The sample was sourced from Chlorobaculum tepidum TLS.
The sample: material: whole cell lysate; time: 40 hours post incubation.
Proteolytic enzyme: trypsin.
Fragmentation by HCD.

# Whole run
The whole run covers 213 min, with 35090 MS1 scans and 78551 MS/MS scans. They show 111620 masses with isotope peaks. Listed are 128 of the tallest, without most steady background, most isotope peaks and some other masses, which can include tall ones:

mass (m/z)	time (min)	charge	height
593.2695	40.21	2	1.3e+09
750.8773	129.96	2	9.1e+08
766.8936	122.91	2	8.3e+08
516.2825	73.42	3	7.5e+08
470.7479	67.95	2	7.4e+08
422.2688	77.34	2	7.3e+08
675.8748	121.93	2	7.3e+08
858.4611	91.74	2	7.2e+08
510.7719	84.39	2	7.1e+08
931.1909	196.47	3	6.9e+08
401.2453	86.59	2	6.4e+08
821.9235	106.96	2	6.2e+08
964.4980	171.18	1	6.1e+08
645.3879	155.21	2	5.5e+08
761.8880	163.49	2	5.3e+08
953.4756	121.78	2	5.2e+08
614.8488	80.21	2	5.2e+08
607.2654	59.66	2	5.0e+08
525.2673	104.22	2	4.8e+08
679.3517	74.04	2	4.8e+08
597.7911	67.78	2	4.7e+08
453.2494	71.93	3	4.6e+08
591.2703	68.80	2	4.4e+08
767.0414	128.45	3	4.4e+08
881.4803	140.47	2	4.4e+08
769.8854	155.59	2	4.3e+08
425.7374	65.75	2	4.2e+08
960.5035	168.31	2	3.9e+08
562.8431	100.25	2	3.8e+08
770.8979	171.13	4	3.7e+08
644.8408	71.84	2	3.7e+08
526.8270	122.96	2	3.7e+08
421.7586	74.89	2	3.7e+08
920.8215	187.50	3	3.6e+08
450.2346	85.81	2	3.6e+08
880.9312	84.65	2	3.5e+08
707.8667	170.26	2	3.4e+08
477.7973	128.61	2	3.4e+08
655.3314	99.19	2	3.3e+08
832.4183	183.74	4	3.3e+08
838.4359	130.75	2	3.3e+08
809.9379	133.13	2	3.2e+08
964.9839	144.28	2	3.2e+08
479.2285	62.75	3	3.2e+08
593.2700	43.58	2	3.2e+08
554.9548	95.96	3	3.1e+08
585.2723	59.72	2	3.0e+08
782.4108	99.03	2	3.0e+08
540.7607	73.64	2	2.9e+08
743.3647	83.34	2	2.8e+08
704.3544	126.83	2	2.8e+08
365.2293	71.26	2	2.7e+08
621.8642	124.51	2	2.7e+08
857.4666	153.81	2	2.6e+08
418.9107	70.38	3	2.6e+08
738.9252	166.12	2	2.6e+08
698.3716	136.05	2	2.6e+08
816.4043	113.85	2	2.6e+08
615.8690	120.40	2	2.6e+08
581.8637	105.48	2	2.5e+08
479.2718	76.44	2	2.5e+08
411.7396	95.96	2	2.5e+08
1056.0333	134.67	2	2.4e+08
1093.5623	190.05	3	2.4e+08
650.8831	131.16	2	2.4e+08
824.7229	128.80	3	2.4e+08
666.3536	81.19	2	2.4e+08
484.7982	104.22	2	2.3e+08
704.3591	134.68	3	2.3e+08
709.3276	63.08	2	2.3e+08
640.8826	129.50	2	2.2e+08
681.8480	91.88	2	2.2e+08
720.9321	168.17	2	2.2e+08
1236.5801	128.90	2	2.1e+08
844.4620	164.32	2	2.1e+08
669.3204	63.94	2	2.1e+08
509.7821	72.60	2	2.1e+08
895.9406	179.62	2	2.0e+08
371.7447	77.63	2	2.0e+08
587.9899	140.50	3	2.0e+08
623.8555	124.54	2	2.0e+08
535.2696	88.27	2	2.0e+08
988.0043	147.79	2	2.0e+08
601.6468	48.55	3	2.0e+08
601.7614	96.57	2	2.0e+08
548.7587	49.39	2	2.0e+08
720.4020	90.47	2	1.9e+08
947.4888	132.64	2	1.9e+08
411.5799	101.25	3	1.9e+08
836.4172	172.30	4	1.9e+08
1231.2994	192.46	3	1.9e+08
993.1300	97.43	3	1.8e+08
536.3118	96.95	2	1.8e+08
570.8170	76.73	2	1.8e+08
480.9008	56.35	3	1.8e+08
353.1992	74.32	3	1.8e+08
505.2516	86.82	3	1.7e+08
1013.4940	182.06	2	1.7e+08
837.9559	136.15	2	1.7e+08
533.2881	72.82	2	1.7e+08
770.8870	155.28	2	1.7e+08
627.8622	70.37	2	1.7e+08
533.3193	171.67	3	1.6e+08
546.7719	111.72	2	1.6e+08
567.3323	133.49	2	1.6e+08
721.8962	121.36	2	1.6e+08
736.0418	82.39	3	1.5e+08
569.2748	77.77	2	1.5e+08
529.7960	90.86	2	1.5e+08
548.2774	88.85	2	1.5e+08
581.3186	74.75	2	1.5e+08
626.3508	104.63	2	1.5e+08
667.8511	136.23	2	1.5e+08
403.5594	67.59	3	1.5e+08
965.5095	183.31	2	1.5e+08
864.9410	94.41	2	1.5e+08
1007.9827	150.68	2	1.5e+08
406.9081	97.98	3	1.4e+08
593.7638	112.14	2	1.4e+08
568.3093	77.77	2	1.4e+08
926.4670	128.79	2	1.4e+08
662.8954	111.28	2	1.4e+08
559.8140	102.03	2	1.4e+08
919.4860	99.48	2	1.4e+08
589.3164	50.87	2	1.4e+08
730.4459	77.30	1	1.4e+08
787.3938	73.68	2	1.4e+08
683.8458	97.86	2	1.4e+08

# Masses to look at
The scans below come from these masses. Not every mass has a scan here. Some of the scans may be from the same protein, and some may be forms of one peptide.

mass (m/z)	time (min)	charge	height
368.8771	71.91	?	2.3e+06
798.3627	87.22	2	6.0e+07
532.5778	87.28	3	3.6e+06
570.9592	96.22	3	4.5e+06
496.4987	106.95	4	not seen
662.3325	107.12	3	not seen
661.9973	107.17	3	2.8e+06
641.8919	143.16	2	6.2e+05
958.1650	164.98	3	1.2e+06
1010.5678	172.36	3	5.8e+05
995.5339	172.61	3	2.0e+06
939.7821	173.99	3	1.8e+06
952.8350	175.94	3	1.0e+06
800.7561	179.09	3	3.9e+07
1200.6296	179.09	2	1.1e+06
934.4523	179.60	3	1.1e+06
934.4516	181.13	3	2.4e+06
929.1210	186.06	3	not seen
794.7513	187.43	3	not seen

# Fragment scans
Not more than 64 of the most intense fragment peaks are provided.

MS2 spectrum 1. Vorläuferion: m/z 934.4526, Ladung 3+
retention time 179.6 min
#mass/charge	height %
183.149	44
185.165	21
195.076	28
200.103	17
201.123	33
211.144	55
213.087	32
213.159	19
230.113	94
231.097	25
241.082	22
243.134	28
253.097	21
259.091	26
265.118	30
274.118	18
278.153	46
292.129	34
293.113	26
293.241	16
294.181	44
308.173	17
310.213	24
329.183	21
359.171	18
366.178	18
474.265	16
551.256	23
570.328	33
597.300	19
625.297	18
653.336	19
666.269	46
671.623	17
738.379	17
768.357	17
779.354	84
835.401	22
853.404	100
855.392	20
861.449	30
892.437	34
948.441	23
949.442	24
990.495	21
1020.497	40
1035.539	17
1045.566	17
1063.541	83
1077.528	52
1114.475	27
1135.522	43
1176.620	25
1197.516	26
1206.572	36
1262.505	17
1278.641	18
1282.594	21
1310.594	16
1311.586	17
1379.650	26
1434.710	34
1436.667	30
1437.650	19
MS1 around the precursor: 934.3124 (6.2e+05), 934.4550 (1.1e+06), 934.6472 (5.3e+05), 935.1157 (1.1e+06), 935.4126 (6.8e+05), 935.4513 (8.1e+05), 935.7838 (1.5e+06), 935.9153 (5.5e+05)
Fragment matches: y2 +MK 278.15, y5 +FDI 653.34, y6 +D 768.36, y7 +S 855.39, y10 +GSD 1114.48, b2 +TQ 230.11, b3 +V 329.18, b9 948.44, y11-CH4SO 1197.52, y12-CH4SO 1310.59, b2-NH3 213.09, b9 M+1 949.44, y12-CH4SO M+1 1311.59
Plausible peptides:
#1 TQVSFDAQAPLVGILM[Oxidation]GSDSDFDIMK: strong
Protein: N5-carboxyaminoimidazole ribonucleotide mutase (purE, Q8KFF6)
Apparently also in the isolation window: TSELGHLDPLLEEYESEYQYLFK, 3+, precursor 935.11. Ions: y2 294.18, y4 570.33, b6 625.30, b7 738.38, b8 853.40, y6 861.45, y7 990.50, b10 1063.54, y8 1077.53, b11 1176.62, y9 1206.57, b13 1434.71

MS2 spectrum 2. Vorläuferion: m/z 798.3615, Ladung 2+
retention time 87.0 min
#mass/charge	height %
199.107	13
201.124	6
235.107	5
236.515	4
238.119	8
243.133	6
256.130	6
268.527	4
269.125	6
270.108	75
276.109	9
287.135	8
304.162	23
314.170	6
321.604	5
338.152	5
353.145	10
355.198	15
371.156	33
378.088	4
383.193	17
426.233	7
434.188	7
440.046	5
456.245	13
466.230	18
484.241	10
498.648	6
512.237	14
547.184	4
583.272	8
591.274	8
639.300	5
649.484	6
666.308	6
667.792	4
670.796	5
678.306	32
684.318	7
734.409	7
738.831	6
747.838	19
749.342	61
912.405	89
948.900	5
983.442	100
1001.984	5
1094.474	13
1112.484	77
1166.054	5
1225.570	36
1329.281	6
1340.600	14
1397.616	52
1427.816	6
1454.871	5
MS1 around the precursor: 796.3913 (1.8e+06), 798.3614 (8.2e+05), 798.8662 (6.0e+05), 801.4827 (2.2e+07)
Fragment matches: y2 +ER 304.16, y5 +SAE 591.27, y6 +S 678.31, y7 +A 749.34, y8 +Y 912.41, y9 +A 983.44, y10 +E 1112.48, y11 +L 1225.57, y12 +D 1340.60, y12++ 670.80, y13 +G 1397.62, y14++ +P 747.84, b2 +TP 199.11, b3 +G 256.13, b4 +D 371.16, b5 +L 484.24, b7 +EA 684.32, y2-NH3 287.14, y10-H2O 1094.47, y14-H2O++ 738.83, b3-H2O 238.12, b4-H2O 353.15, b5-H2O 466.23, b7-H2O 666.31, a5 456.25, internal AY 235.11, internal LE 243.13, internal PGD 270.11, internal LEA 314.17, internal PGDL 383.19, internal PGDLE 512.24, internal PGDLEA 583.27
Plausible peptides:
#1 TPGDLEAYASSAEER: very strong
Protein: N5-carboxyaminoimidazole ribonucleotide mutase (purE, Q8KFF6)

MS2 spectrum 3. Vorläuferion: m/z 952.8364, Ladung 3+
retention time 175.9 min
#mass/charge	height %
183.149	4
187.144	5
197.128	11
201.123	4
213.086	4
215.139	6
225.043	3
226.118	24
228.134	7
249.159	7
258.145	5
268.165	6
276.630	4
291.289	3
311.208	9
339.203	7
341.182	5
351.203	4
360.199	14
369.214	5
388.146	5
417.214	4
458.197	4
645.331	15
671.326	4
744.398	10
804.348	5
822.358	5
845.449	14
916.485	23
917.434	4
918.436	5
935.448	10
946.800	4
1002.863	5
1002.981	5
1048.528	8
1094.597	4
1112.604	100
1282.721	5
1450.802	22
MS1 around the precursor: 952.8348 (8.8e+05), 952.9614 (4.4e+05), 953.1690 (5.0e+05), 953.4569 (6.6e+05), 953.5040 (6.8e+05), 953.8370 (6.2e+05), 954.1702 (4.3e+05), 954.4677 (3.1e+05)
Fragment matches: y3 +NAR 360.20, y6 +GID 645.33, y7 +V 744.40, y8 +T 845.45, y9 +A 916.49, y11 +PV 1112.60, y13 +GI 1282.72, y15 +PA 1450.80, b2 +LS 201.12, b3 +G 258.15, b9 935.45, b10 +I 1048.53, y4-NH3 458.20, y11-H2O 1094.60, b9-H2O 917.43, internal PV 197.13, internal PAG 226.12, internal VQ 228.13, internal GIP 268.17, internal PAGI 339.20, internal PVAT 369.21, internal SGQD 388.15, b9-H2O M+1 918.44
Plausible peptides:
#1 LSGQDSLYAIVQMPAGIPVATVGIDNAR: strong
Protein: N5-carboxyaminoimidazole ribonucleotide mutase (purE, Q8KFF6)

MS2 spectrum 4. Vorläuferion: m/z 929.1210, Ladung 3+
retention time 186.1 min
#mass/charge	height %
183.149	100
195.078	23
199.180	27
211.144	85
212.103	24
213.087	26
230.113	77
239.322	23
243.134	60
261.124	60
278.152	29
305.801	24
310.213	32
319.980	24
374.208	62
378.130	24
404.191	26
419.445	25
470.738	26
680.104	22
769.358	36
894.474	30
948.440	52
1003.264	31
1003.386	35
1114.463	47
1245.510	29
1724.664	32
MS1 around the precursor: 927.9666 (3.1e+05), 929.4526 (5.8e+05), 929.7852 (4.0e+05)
Against scan 1, this peptide measures about 15.99 Da lighter. The peaks in common include that scan's b2, b9, y2 and y10.
Fragment matches: y2 +MK 278.15, y10 1114.46, y11 +M 1245.51, b2 +TQ 230.11, b9 948.44, y2-NH3 261.12, y3-NH3 374.21, b2-H2O 212.10, b2-NH3 213.09, internal PLV 310.21, internal DFD 378.13
Plausible peptides:
#1 TQVSFDAQAPLVGILMGSDSDFDIMK: weak
Protein: N5-carboxyaminoimidazole ribonucleotide mutase (purE, Q8KFF6), if the peptide is right

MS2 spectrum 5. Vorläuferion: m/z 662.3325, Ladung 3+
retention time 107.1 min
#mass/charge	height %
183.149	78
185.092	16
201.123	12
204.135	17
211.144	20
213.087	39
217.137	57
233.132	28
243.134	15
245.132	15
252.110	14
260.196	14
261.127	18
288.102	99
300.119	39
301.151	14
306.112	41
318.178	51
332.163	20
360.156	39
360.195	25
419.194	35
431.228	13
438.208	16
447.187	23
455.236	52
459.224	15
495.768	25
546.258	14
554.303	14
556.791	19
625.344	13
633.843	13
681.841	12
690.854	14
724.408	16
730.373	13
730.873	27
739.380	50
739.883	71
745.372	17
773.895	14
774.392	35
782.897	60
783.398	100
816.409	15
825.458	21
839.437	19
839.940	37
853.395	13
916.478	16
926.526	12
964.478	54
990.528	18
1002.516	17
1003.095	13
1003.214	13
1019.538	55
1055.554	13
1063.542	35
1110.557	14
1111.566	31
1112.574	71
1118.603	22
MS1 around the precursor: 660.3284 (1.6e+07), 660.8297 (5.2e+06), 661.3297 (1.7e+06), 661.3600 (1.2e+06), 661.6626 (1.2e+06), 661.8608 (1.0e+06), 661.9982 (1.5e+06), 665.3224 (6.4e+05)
Fragment matches: y2 +GK 204.14, y3 +N 318.18, y4 +H 455.24, y5 +V 554.30, y6 +A 625.34, y7 +V 724.41, y8 +T 825.46, y10 +GH 1019.54, y11 +V 1118.60, y13++ +DF 690.85, y14++ +P 739.38, y15++ +S 782.90, y16++ +I 839.44, b3 +SSM 306.11, b4 +I 419.19, y3-NH3 301.15, y4-NH3 438.21, y10-NH3 1002.52, y14-H2O++ 730.37, y14-NH3++ 730.87, y15-H2O++ 773.90, b3-H2O 288.10, internal SPD 300.12, internal SMI 332.16, internal PDF 360.16, internal SPDF 447.19, internal PDFV 459.22, y14++ M+1 739.88, y15-H2O++ M+1 774.39, y15++ M+1 783.40, y16++ M+1 839.94
Plausible peptides:
#1 SSMISPDFVGHTVAVHNGK with an M+2 precursor: very strong
Protein: Small ribosomal subunit protein uS19 (rpsS, Q8KAH6)

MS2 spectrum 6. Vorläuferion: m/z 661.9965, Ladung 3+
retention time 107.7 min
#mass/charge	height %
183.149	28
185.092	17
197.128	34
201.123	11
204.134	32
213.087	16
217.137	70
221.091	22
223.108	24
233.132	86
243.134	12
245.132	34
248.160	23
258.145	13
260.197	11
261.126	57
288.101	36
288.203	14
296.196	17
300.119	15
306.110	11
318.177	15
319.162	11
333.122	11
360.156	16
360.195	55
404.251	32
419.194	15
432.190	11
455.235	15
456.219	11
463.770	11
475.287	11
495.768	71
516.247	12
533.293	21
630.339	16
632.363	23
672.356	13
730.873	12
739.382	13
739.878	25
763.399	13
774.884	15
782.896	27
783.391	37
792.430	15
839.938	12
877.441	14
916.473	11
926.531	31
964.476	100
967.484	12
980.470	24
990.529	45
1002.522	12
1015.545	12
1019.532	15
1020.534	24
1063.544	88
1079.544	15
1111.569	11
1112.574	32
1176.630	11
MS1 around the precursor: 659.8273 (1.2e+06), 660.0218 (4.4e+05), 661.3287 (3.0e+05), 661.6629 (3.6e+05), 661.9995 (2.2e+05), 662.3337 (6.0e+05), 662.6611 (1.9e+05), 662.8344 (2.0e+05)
Fragment matches: y2 +GK 204.13, y3 +N 318.18, y4 +H 455.24, y10 1019.53, y14++ 739.38, y15++ +S 782.90, b3 +SSM 306.11, b4 +I 419.19, y10-NH3 1002.52, y14-NH3++ 730.87, b3-H2O 288.10, y14++ M+1 739.88, y15++ M+1 783.39, y10 M+1 1020.53
Plausible peptides:
#1 SSMISPDFVGHTVAVHNGK with an M+1 precursor: moderate
#2 SSMISPDFVGHTVAVHN[Deamidated]GK: very weak
The 1 Da shift has two readings: isotope or deamidation.
Protein: Small ribosomal subunit protein uS19 (rpsS, Q8KAH6)

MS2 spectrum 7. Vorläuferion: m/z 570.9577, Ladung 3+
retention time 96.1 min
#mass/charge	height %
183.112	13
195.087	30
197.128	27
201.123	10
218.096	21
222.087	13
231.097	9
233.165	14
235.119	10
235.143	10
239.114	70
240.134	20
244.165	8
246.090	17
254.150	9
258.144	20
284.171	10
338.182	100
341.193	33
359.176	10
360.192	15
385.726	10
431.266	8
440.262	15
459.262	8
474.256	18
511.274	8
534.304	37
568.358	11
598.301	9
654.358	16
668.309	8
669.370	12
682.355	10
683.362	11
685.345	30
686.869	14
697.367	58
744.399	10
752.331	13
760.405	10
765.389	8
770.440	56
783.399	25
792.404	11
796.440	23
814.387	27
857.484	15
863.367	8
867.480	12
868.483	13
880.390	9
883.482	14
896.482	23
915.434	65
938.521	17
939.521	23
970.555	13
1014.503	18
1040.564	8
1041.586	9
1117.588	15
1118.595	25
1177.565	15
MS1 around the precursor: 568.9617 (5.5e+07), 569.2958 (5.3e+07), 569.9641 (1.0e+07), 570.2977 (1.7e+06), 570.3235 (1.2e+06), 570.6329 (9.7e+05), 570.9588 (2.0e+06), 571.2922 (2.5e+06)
Fragment matches: y2 +HK 284.17, y3 +G 341.19, y4 +V 440.26, y6 +NM 685.35, y7 +E 814.39, y8 +T 915.43, y9 +V 1014.50, y10 +Y 1177.57, b2 +TH 239.11, b3 +V 338.18, b5 +PV 534.30, b6 +Y 697.37, b7 +V 796.44, a6 669.37, internal VT-H2O 183.11, internal GH 195.09, internal VP 197.13, internal VT 201.12, internal NM-CO 218.10, internal TE 231.10, internal NM 246.09, internal PVY 360.19, internal VPVY 459.26
Plausible peptides:
#1 THVPVYVTENMVGHK: very strong
Protein: Small ribosomal subunit protein uS19 (rpsS, Q8KAH6)

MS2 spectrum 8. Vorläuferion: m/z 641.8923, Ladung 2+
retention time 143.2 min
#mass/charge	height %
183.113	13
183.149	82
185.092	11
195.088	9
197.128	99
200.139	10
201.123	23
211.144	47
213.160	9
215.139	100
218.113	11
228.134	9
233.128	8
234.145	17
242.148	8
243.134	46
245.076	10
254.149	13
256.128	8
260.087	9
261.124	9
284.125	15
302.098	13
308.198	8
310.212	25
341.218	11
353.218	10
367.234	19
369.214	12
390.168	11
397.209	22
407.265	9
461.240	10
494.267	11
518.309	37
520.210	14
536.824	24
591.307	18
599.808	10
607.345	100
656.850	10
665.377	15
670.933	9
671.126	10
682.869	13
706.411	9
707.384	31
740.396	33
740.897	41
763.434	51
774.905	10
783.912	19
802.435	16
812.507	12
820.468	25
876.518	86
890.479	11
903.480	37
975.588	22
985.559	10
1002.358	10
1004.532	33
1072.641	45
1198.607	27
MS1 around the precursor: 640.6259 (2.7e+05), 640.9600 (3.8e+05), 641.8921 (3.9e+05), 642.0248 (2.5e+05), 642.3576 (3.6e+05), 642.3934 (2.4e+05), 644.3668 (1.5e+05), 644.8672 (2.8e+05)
Fragment matches: y2 +SK 234.15, y3 +Y 397.21, y5 +PI 607.35, y6 +V 706.41, y7 +G 763.43, y8 +I 876.52, y9 +V 975.59, y10 +P 1072.64, y10++ 536.82, b2 +PL 211.14, b3 +P 308.20, b4 +V 407.27, a2 183.15, internal GVP 254.15, internal LPV 310.21, internal PVIG 367.23, internal PIYS 461.24
Plausible peptides:
#1 PLPVIGVPIYSK: very strong
Protein: N5-carboxyaminoimidazole ribonucleotide mutase (purE, Q8KFF6)

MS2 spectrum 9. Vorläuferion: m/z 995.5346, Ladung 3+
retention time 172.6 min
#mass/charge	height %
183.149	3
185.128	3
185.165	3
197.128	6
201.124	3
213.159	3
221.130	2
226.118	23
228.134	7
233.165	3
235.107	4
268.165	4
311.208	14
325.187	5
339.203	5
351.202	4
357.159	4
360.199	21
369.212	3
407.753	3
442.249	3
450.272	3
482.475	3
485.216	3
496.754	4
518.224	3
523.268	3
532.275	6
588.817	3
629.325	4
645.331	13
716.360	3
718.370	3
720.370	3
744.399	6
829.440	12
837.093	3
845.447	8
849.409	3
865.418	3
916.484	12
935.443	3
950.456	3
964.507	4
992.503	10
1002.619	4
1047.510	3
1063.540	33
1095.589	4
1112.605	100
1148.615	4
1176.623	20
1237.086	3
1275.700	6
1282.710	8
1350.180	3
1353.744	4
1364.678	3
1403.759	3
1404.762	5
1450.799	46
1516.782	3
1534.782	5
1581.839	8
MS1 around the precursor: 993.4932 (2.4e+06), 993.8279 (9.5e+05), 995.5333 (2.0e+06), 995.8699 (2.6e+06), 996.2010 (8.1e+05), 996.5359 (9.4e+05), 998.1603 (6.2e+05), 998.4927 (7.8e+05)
Against scan 3, this peptide measures about 128.09 Da heavier. Shared peaks include that scan's y3, y6, y7, y8, y9, y11, y13 and y15. Shifted by that mass: scan 3's b9 to 1063.54 (b10 here), b10 to 1176.62 (b11 here).
Fragment matches: y3 +NAR 360.20, y6 +GID 645.33, y7 +V 744.40, y8 +T 845.45, y9 +A 916.48, y11 +PV 1112.61, y13 +GI 1282.71, y14 +A 1353.74, y15 +P 1450.80, y16 +M 1581.84, b6 629.33, b7 +S 716.36, b8 +L 829.44, b9 +Y 992.50, b9++ 496.75, b10 +A 1063.54, b10++ 532.28, b11 +I 1176.62, b11++ 588.82, b12 +V 1275.70, b13 +Q 1403.76, b14 +M 1534.78, b3-H2O 311.21, b4-NH3 369.21, b10-H2O++ 523.27, b14-H2O 1516.78, a9 964.51, internal AI 185.13, internal IV-CO 185.17, internal PV 197.13, internal LS 201.12, internal IV 213.16, internal PAG 226.12, internal VQ 228.13, internal YA 235.11, internal GIP 268.17, internal PAGI 339.20, internal QMP 357.16, b13 M+1 1404.76
Plausible peptides:
#1 KLSGQDSLYAIVQMPAGIPVATVGIDNAR: very strong
Protein: N5-carboxyaminoimidazole ribonucleotide mutase (purE, Q8KFF6)

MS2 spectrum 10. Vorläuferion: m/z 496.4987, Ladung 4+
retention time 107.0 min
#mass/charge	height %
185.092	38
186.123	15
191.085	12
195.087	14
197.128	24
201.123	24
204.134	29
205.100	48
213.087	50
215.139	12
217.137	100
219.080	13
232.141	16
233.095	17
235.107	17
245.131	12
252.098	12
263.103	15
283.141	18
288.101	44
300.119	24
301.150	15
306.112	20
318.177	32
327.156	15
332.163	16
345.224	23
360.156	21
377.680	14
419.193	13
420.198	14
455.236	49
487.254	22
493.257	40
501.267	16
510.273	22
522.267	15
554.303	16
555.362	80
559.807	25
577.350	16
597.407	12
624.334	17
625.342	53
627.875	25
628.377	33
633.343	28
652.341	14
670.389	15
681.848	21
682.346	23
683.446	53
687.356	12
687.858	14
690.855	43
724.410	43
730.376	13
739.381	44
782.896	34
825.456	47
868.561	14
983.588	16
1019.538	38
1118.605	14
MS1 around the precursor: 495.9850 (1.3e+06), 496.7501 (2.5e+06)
Fragment matches: y2 +GK 204.13, y3 +N 318.18, y4 +H 455.24, y5 +V 554.30, y6 +A 625.34, y7 +V 724.41, y8 +T 825.46, y10 +GH 1019.54, y10++ 510.27, y11 +V 1118.61, y11++ 559.81, y12++ +F 633.34, y13++ +D 690.86, y14++ +P 739.38, y14+++ 493.26, y15++ +S 782.90, y15+++ 522.27, b3 +SSM 306.11, b4 +I 419.19, y2-H2O 186.12, y3-NH3 301.15, y10-H2O++ 501.27, y12-H2O++ 624.33, y13-H2O++ 681.85, y13-NH3++ 682.35, y14-H2O++ 730.38, b3-H2O 288.10, internal SP 185.09, internal SM-CO 191.09, internal GH 195.09, internal IS 201.12, internal PD 213.09, internal MI-CO 217.14, internal SM 219.08, internal DF-CO 235.11, internal MI 245.13, internal DF 263.10, internal SPD 300.12, internal SMI 332.16, internal PDF 360.16
Plausible peptides:
#1 SSMISPDFVGHTVAVHNGK: very strong
Protein: Small ribosomal subunit protein uS19 (rpsS, Q8KAH6)

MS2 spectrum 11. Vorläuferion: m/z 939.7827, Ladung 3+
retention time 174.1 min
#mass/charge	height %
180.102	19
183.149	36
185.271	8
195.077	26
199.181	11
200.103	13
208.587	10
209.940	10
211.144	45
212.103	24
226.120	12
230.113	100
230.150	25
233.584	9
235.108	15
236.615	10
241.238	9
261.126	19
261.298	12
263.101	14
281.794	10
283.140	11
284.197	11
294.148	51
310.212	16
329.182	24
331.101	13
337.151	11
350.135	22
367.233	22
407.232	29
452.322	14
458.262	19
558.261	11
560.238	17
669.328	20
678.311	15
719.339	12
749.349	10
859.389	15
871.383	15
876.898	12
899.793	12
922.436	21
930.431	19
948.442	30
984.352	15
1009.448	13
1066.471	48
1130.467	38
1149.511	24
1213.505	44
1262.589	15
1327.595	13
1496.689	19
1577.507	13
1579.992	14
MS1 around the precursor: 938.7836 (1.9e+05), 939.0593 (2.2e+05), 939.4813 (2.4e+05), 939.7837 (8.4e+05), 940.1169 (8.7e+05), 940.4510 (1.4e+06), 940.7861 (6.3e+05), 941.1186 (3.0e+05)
Relative to scan 1, the neutral mass is about 15.99 Da heavier. The peaks in common include that scan's b2, b3 and b9. Moved by the same mass: scan 1's y2 to 294.15, y5 to 669.33, y7 to 871.38, y10 to 1130.47.
Fragment matches: y2 +M[Oxidation]K 294.15, y3 +I 407.23, y5 +FD 669.33, y7 +SD 871.38, y10 +GSD 1130.47, b2 +TQ 230.11, b3 +V 329.18, b6 +SFD 678.31, b7 +A 749.35, b9 +QA 948.44, y2-CH4SO 230.15, y4-CH4SO 458.26, y9-CH4SO 1009.45, y10-CH4SO 1066.47, y11-CH4SO 1213.51, y14-CH4SO 1496.69, b2-H2O 212.10, b8-H2O 859.39, b9-H2O 930.43, internal GIL 284.20, internal PLV 310.21, internal SFD 350.14, internal PLVG 367.23
Plausible peptides:
#1 TQVSFDAQAPLVGILM[Oxidation]GSDSDFDIM[Oxidation]K: strong
Protein: N5-carboxyaminoimidazole ribonucleotide mutase (purE, Q8KFF6)

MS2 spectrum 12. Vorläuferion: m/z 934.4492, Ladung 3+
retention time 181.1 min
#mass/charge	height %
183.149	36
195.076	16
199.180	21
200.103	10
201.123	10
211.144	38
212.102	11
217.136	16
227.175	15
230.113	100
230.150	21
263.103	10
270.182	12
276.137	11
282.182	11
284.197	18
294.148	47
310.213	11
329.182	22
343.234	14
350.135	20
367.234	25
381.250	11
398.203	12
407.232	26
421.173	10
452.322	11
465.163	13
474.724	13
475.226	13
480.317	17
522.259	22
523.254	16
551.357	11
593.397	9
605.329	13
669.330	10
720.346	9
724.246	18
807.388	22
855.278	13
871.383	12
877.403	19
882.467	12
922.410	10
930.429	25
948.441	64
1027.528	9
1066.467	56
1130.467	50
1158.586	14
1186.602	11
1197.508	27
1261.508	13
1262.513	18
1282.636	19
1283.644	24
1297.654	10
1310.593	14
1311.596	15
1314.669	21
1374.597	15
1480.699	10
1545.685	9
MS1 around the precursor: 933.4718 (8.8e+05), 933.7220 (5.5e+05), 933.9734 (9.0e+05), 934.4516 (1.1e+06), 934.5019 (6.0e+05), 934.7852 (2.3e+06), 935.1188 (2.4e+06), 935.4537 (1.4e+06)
The same precursor as scan 1. A modification may sit on another residue here, which would move the fragments between the two sites. Recurring here: scan 1's b2, b3 and b9.
Fragment matches: y2 +M[Oxidation]K 294.15, y3 +I 407.23, y4 +D 522.26, y5 +F 669.33, y7 +SD 871.38, y10 +GSD 1130.47, y11 +M 1261.51, y12 +L 1374.60, b2 +TQ 230.11, b3 +V 329.18, b8 877.40, b9 +A 948.44, b11 +PL 1158.59, b13 +VG 1314.67, y2-CH4SO 230.15, y2-H2O 276.14, y3-CH4SO 343.23, y5-CH4SO 605.33, y7-CH4SO 807.39, y8-CH4SO 922.41, y10-CH4SO 1066.47, y11-CH4SO 1197.51, y12-CH4SO 1310.59, y14-CH4SO 1480.70, b2-H2O 212.10, b4-H2O 398.20, b9-H2O 930.43, internal LVG 270.18, internal APL 282.18, internal GIL 284.20, internal PLV 310.21, internal SFD 350.14, internal PLVG 367.23, internal APLV 381.25, internal SFDA 421.17, internal DSDF 465.16, internal PLVGI 480.32, y11 M+1 1262.51, y12-CH4SO M+1 1311.60
Plausible peptides:
#1 TQVSFDAQAPLVGILMGSDSDFDIM[Oxidation]K: very strong
Protein: N5-carboxyaminoimidazole ribonucleotide mutase (purE, Q8KFF6)

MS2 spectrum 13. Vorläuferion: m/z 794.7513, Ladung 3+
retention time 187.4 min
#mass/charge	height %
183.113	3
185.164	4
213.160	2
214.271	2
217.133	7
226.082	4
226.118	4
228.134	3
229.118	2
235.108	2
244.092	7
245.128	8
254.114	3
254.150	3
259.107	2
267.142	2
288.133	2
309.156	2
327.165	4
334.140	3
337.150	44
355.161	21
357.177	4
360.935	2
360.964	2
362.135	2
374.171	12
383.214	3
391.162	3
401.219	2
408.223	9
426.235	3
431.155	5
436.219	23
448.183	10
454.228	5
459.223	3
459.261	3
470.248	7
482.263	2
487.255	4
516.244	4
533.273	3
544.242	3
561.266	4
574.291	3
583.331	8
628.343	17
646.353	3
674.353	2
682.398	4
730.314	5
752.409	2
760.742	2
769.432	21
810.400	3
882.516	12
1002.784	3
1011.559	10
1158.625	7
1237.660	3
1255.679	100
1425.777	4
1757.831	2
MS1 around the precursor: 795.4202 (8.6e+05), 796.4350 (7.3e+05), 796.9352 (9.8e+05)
Fragment matches: y3 +AHR 383.21, y4 +S 470.25, y5 +I 583.33, y6 +V 682.40, y7 +S 769.43, y8 +I 882.52, y9 +E 1011.56, y10 +F 1158.63, y11 +P 1255.68, y11++ 628.34, y13 +GI 1425.78, b3 +[Glu->pyro-Glu]-EAA 254.11, b4 +T 355.16, b5 +V 454.23, b8 +LNE 810.40, y7-NH3 752.41, y11-H2O 1237.66, b4-H2O 337.15, b5-H2O 436.22, a3 226.12, a4 327.17, a5 426.24, internal VL-CO 185.16, internal VL 213.16, internal PF-CO 217.13, internal NE-H2O 226.08, internal LN 228.13, internal NE 244.09, internal PF 245.13, internal EFG 334.14, internal LNE 357.18, internal PFE 374.17, internal NEF 391.16, internal NEFG 448.18, internal IPFE 487.26, internal PFEIS 574.29
Plausible peptides:
#1 [Glu->pyro-Glu]-EAATVLNEFGIPFEISVISAHR: moderate
Protein: N5-carboxyaminoimidazole ribonucleotide mutase (purE, Q8KFF6), if the peptide is right

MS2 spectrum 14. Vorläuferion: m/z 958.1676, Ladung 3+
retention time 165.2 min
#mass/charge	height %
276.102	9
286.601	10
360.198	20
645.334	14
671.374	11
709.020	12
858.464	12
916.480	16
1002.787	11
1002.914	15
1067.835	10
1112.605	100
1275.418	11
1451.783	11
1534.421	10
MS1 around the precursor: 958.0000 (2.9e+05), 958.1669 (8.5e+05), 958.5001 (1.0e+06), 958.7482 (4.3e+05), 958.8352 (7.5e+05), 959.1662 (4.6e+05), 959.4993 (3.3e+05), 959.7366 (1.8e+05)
Against scan 3, this peptide measures about 15.99 Da heavier. Recurring here: that scan's y3, y6, y9 and y11.
Fragment matches: y3 +NAR 360.20, y6 +GID 645.33, y9 +ATV 916.48, y11 +PV 1112.61, internal QM[Oxidation] 276.10
Plausible peptides:
#1 LSGQDSLYAIVQM[Oxidation]PAGIPVATVGIDNAR: weak
Protein: N5-carboxyaminoimidazole ribonucleotide mutase (purE, Q8KFF6), if the peptide is right

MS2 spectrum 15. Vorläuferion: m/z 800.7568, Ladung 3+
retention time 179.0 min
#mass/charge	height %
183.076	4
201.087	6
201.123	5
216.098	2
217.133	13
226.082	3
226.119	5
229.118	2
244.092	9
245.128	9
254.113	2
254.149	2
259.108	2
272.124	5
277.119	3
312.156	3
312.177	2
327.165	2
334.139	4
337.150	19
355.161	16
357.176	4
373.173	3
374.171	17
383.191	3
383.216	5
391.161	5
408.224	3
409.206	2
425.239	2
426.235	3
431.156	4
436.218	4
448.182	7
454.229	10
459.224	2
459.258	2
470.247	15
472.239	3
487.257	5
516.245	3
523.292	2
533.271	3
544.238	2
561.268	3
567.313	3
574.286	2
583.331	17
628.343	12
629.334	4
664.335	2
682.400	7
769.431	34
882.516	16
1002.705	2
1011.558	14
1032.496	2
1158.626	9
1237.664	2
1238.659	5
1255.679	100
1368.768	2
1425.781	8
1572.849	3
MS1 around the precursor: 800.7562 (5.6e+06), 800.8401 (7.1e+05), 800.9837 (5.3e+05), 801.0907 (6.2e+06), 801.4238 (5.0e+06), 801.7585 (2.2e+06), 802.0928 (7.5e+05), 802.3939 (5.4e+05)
Fragment matches: y2 +HR 312.18, y3 +A 383.22, y4 +S 470.25, y5 +I 583.33, y6 +V 682.40, y7 +S 769.43, y8 +I 882.52, y9 +E 1011.56, y10 +F 1158.63, y11 +P 1255.68, y11++ 628.34, y12 +I 1368.77, y13 +G 1425.78, y14 +F 1572.85, b2 +EA 201.09, b3 +A 272.12, b4 +T 373.17, b5 +V 472.24, b10 1032.50, y11-H2O 1237.66, y11-NH3 1238.66, b2-H2O 183.08, b3-H2O 254.11, b4-H2O 355.16, b5-H2O 454.23, b6-H2O 567.31, internal TV 201.12, internal NE-CO 216.10, internal PF-CO 217.13, internal NE-H2O 226.08, internal NE 244.09, internal PF 245.13, internal EF-H2O 259.11, internal EF 277.12, internal EFG 334.14, internal LNE 357.18, internal PFE 374.17, internal NEF 391.16, internal NEFG 448.18, internal IPFE 487.26, internal PFEIS 574.29
Plausible peptides:
#1 EAATVLNEFGIPFEISVISAHR: very strong
Protein: N5-carboxyaminoimidazole ribonucleotide mutase (purE, Q8KFF6)

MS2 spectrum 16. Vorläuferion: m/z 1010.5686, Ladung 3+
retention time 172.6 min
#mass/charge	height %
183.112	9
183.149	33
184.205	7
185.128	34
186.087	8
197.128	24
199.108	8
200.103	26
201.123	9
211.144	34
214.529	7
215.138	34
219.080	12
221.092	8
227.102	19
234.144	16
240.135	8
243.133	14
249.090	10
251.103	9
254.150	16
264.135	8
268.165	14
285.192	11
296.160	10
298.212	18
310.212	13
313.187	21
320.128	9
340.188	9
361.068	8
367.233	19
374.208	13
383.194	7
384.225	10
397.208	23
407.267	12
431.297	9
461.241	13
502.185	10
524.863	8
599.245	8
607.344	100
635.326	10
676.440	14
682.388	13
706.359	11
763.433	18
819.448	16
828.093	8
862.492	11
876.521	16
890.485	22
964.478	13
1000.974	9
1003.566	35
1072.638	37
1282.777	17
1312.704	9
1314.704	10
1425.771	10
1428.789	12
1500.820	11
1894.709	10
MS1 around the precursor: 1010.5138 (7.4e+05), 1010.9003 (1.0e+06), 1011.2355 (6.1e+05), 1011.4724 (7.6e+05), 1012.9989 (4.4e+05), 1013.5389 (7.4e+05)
Compared with scan 8, this peptide measures about 1746.91 Da heavier. The peaks in common include that scan's y2, y3, y5, y7, y8 and y10.
Fragment matches: y2 +SK 234.14, y3 +Y 397.21, y3++ 199.11, y5 +PI 607.34, y7 +GV 763.43, y8 +I 876.52, y10 +PV 1072.64, y12 +PL 1282.78, b2 +AI 185.13, b3 +I 298.21, b9 682.39, b11 +AH 890.49, b12 +L 1003.57, b17 1428.79, a11 862.49, internal GAG 186.09, internal AGA 200.10, internal PGV 254.15, internal LPG 268.17, internal LPV 310.21, internal IAGA 313.19, internal AM[Oxidation]T 320.13, internal LPGV 367.23, internal PIY 374.21, internal PLPV 407.27, internal PIYS 461.24
Plausible peptides:
#1 AIIAGAGGAAHLPGVTAAM[Oxidation]TPLPVIGVPIYSK: strong
Protein: N5-carboxyaminoimidazole ribonucleotide mutase (purE, Q8KFF6)

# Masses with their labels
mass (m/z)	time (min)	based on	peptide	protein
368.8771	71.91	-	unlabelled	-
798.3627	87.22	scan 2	TPGDLEAYASSAEER	purE
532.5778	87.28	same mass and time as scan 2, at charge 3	TPGDLEAYASSAEER	purE
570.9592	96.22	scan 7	THVPVYVTENMVGHK	rpsS
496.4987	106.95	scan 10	SSMISPDFVGHTVAVHNGK	rpsS
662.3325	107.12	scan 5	SSMISPDFVGHTVAVHNGK with an M+2 precursor	rpsS
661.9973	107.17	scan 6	SSMISPDFVGHTVAVHNGK with an M+1 precursor (uncertain)	rpsS
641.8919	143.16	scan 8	PLPVIGVPIYSK	purE
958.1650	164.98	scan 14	LSGQDSLYAIVQM[Oxidation]PAGIPVATVGIDNAR (uncertain)	purE, if the peptide is right
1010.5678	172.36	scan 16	AIIAGAGGAAHLPGVTAAM[Oxidation]TPLPVIGVPIYSK	purE
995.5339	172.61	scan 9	KLSGQDSLYAIVQMPAGIPVATVGIDNAR	purE
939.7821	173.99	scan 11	TQVSFDAQAPLVGILM[Oxidation]GSDSDFDIM[Oxidation]K	purE
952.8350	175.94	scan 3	LSGQDSLYAIVQMPAGIPVATVGIDNAR	purE
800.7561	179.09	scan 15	EAATVLNEFGIPFEISVISAHR	purE
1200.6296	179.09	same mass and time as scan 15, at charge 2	EAATVLNEFGIPFEISVISAHR	purE
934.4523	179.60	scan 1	TQVSFDAQAPLVGILM[Oxidation]GSDSDFDIMK	purE
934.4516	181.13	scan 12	TQVSFDAQAPLVGILMGSDSDFDIM[Oxidation]K	purE
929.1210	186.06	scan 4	TQVSFDAQAPLVGILMGSDSDFDIMK (uncertain)	purE, if the peptide is right
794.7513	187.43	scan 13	[Glu->pyro-Glu]-EAATVLNEFGIPFEISVISAHR (uncertain)	purE, if the peptide is right

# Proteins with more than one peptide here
- Scans 1, 2, 3, 8, 9, 11, 12, 15 and 16: 7 peptides of N5-carboxyaminoimidazole ribonucleotide mutase (purE, Q8KFF6). These scans cover residues 2-64 and 68-128 of its 175 residues. Scans 4, 13 and 14 may belong here too.
- Scans 5, 6, 7 and 10: 2 peptides of Small ribosomal subunit protein uS19 (rpsS, Q8KAH6). These scans cover residues 37-70 of its 98 residues.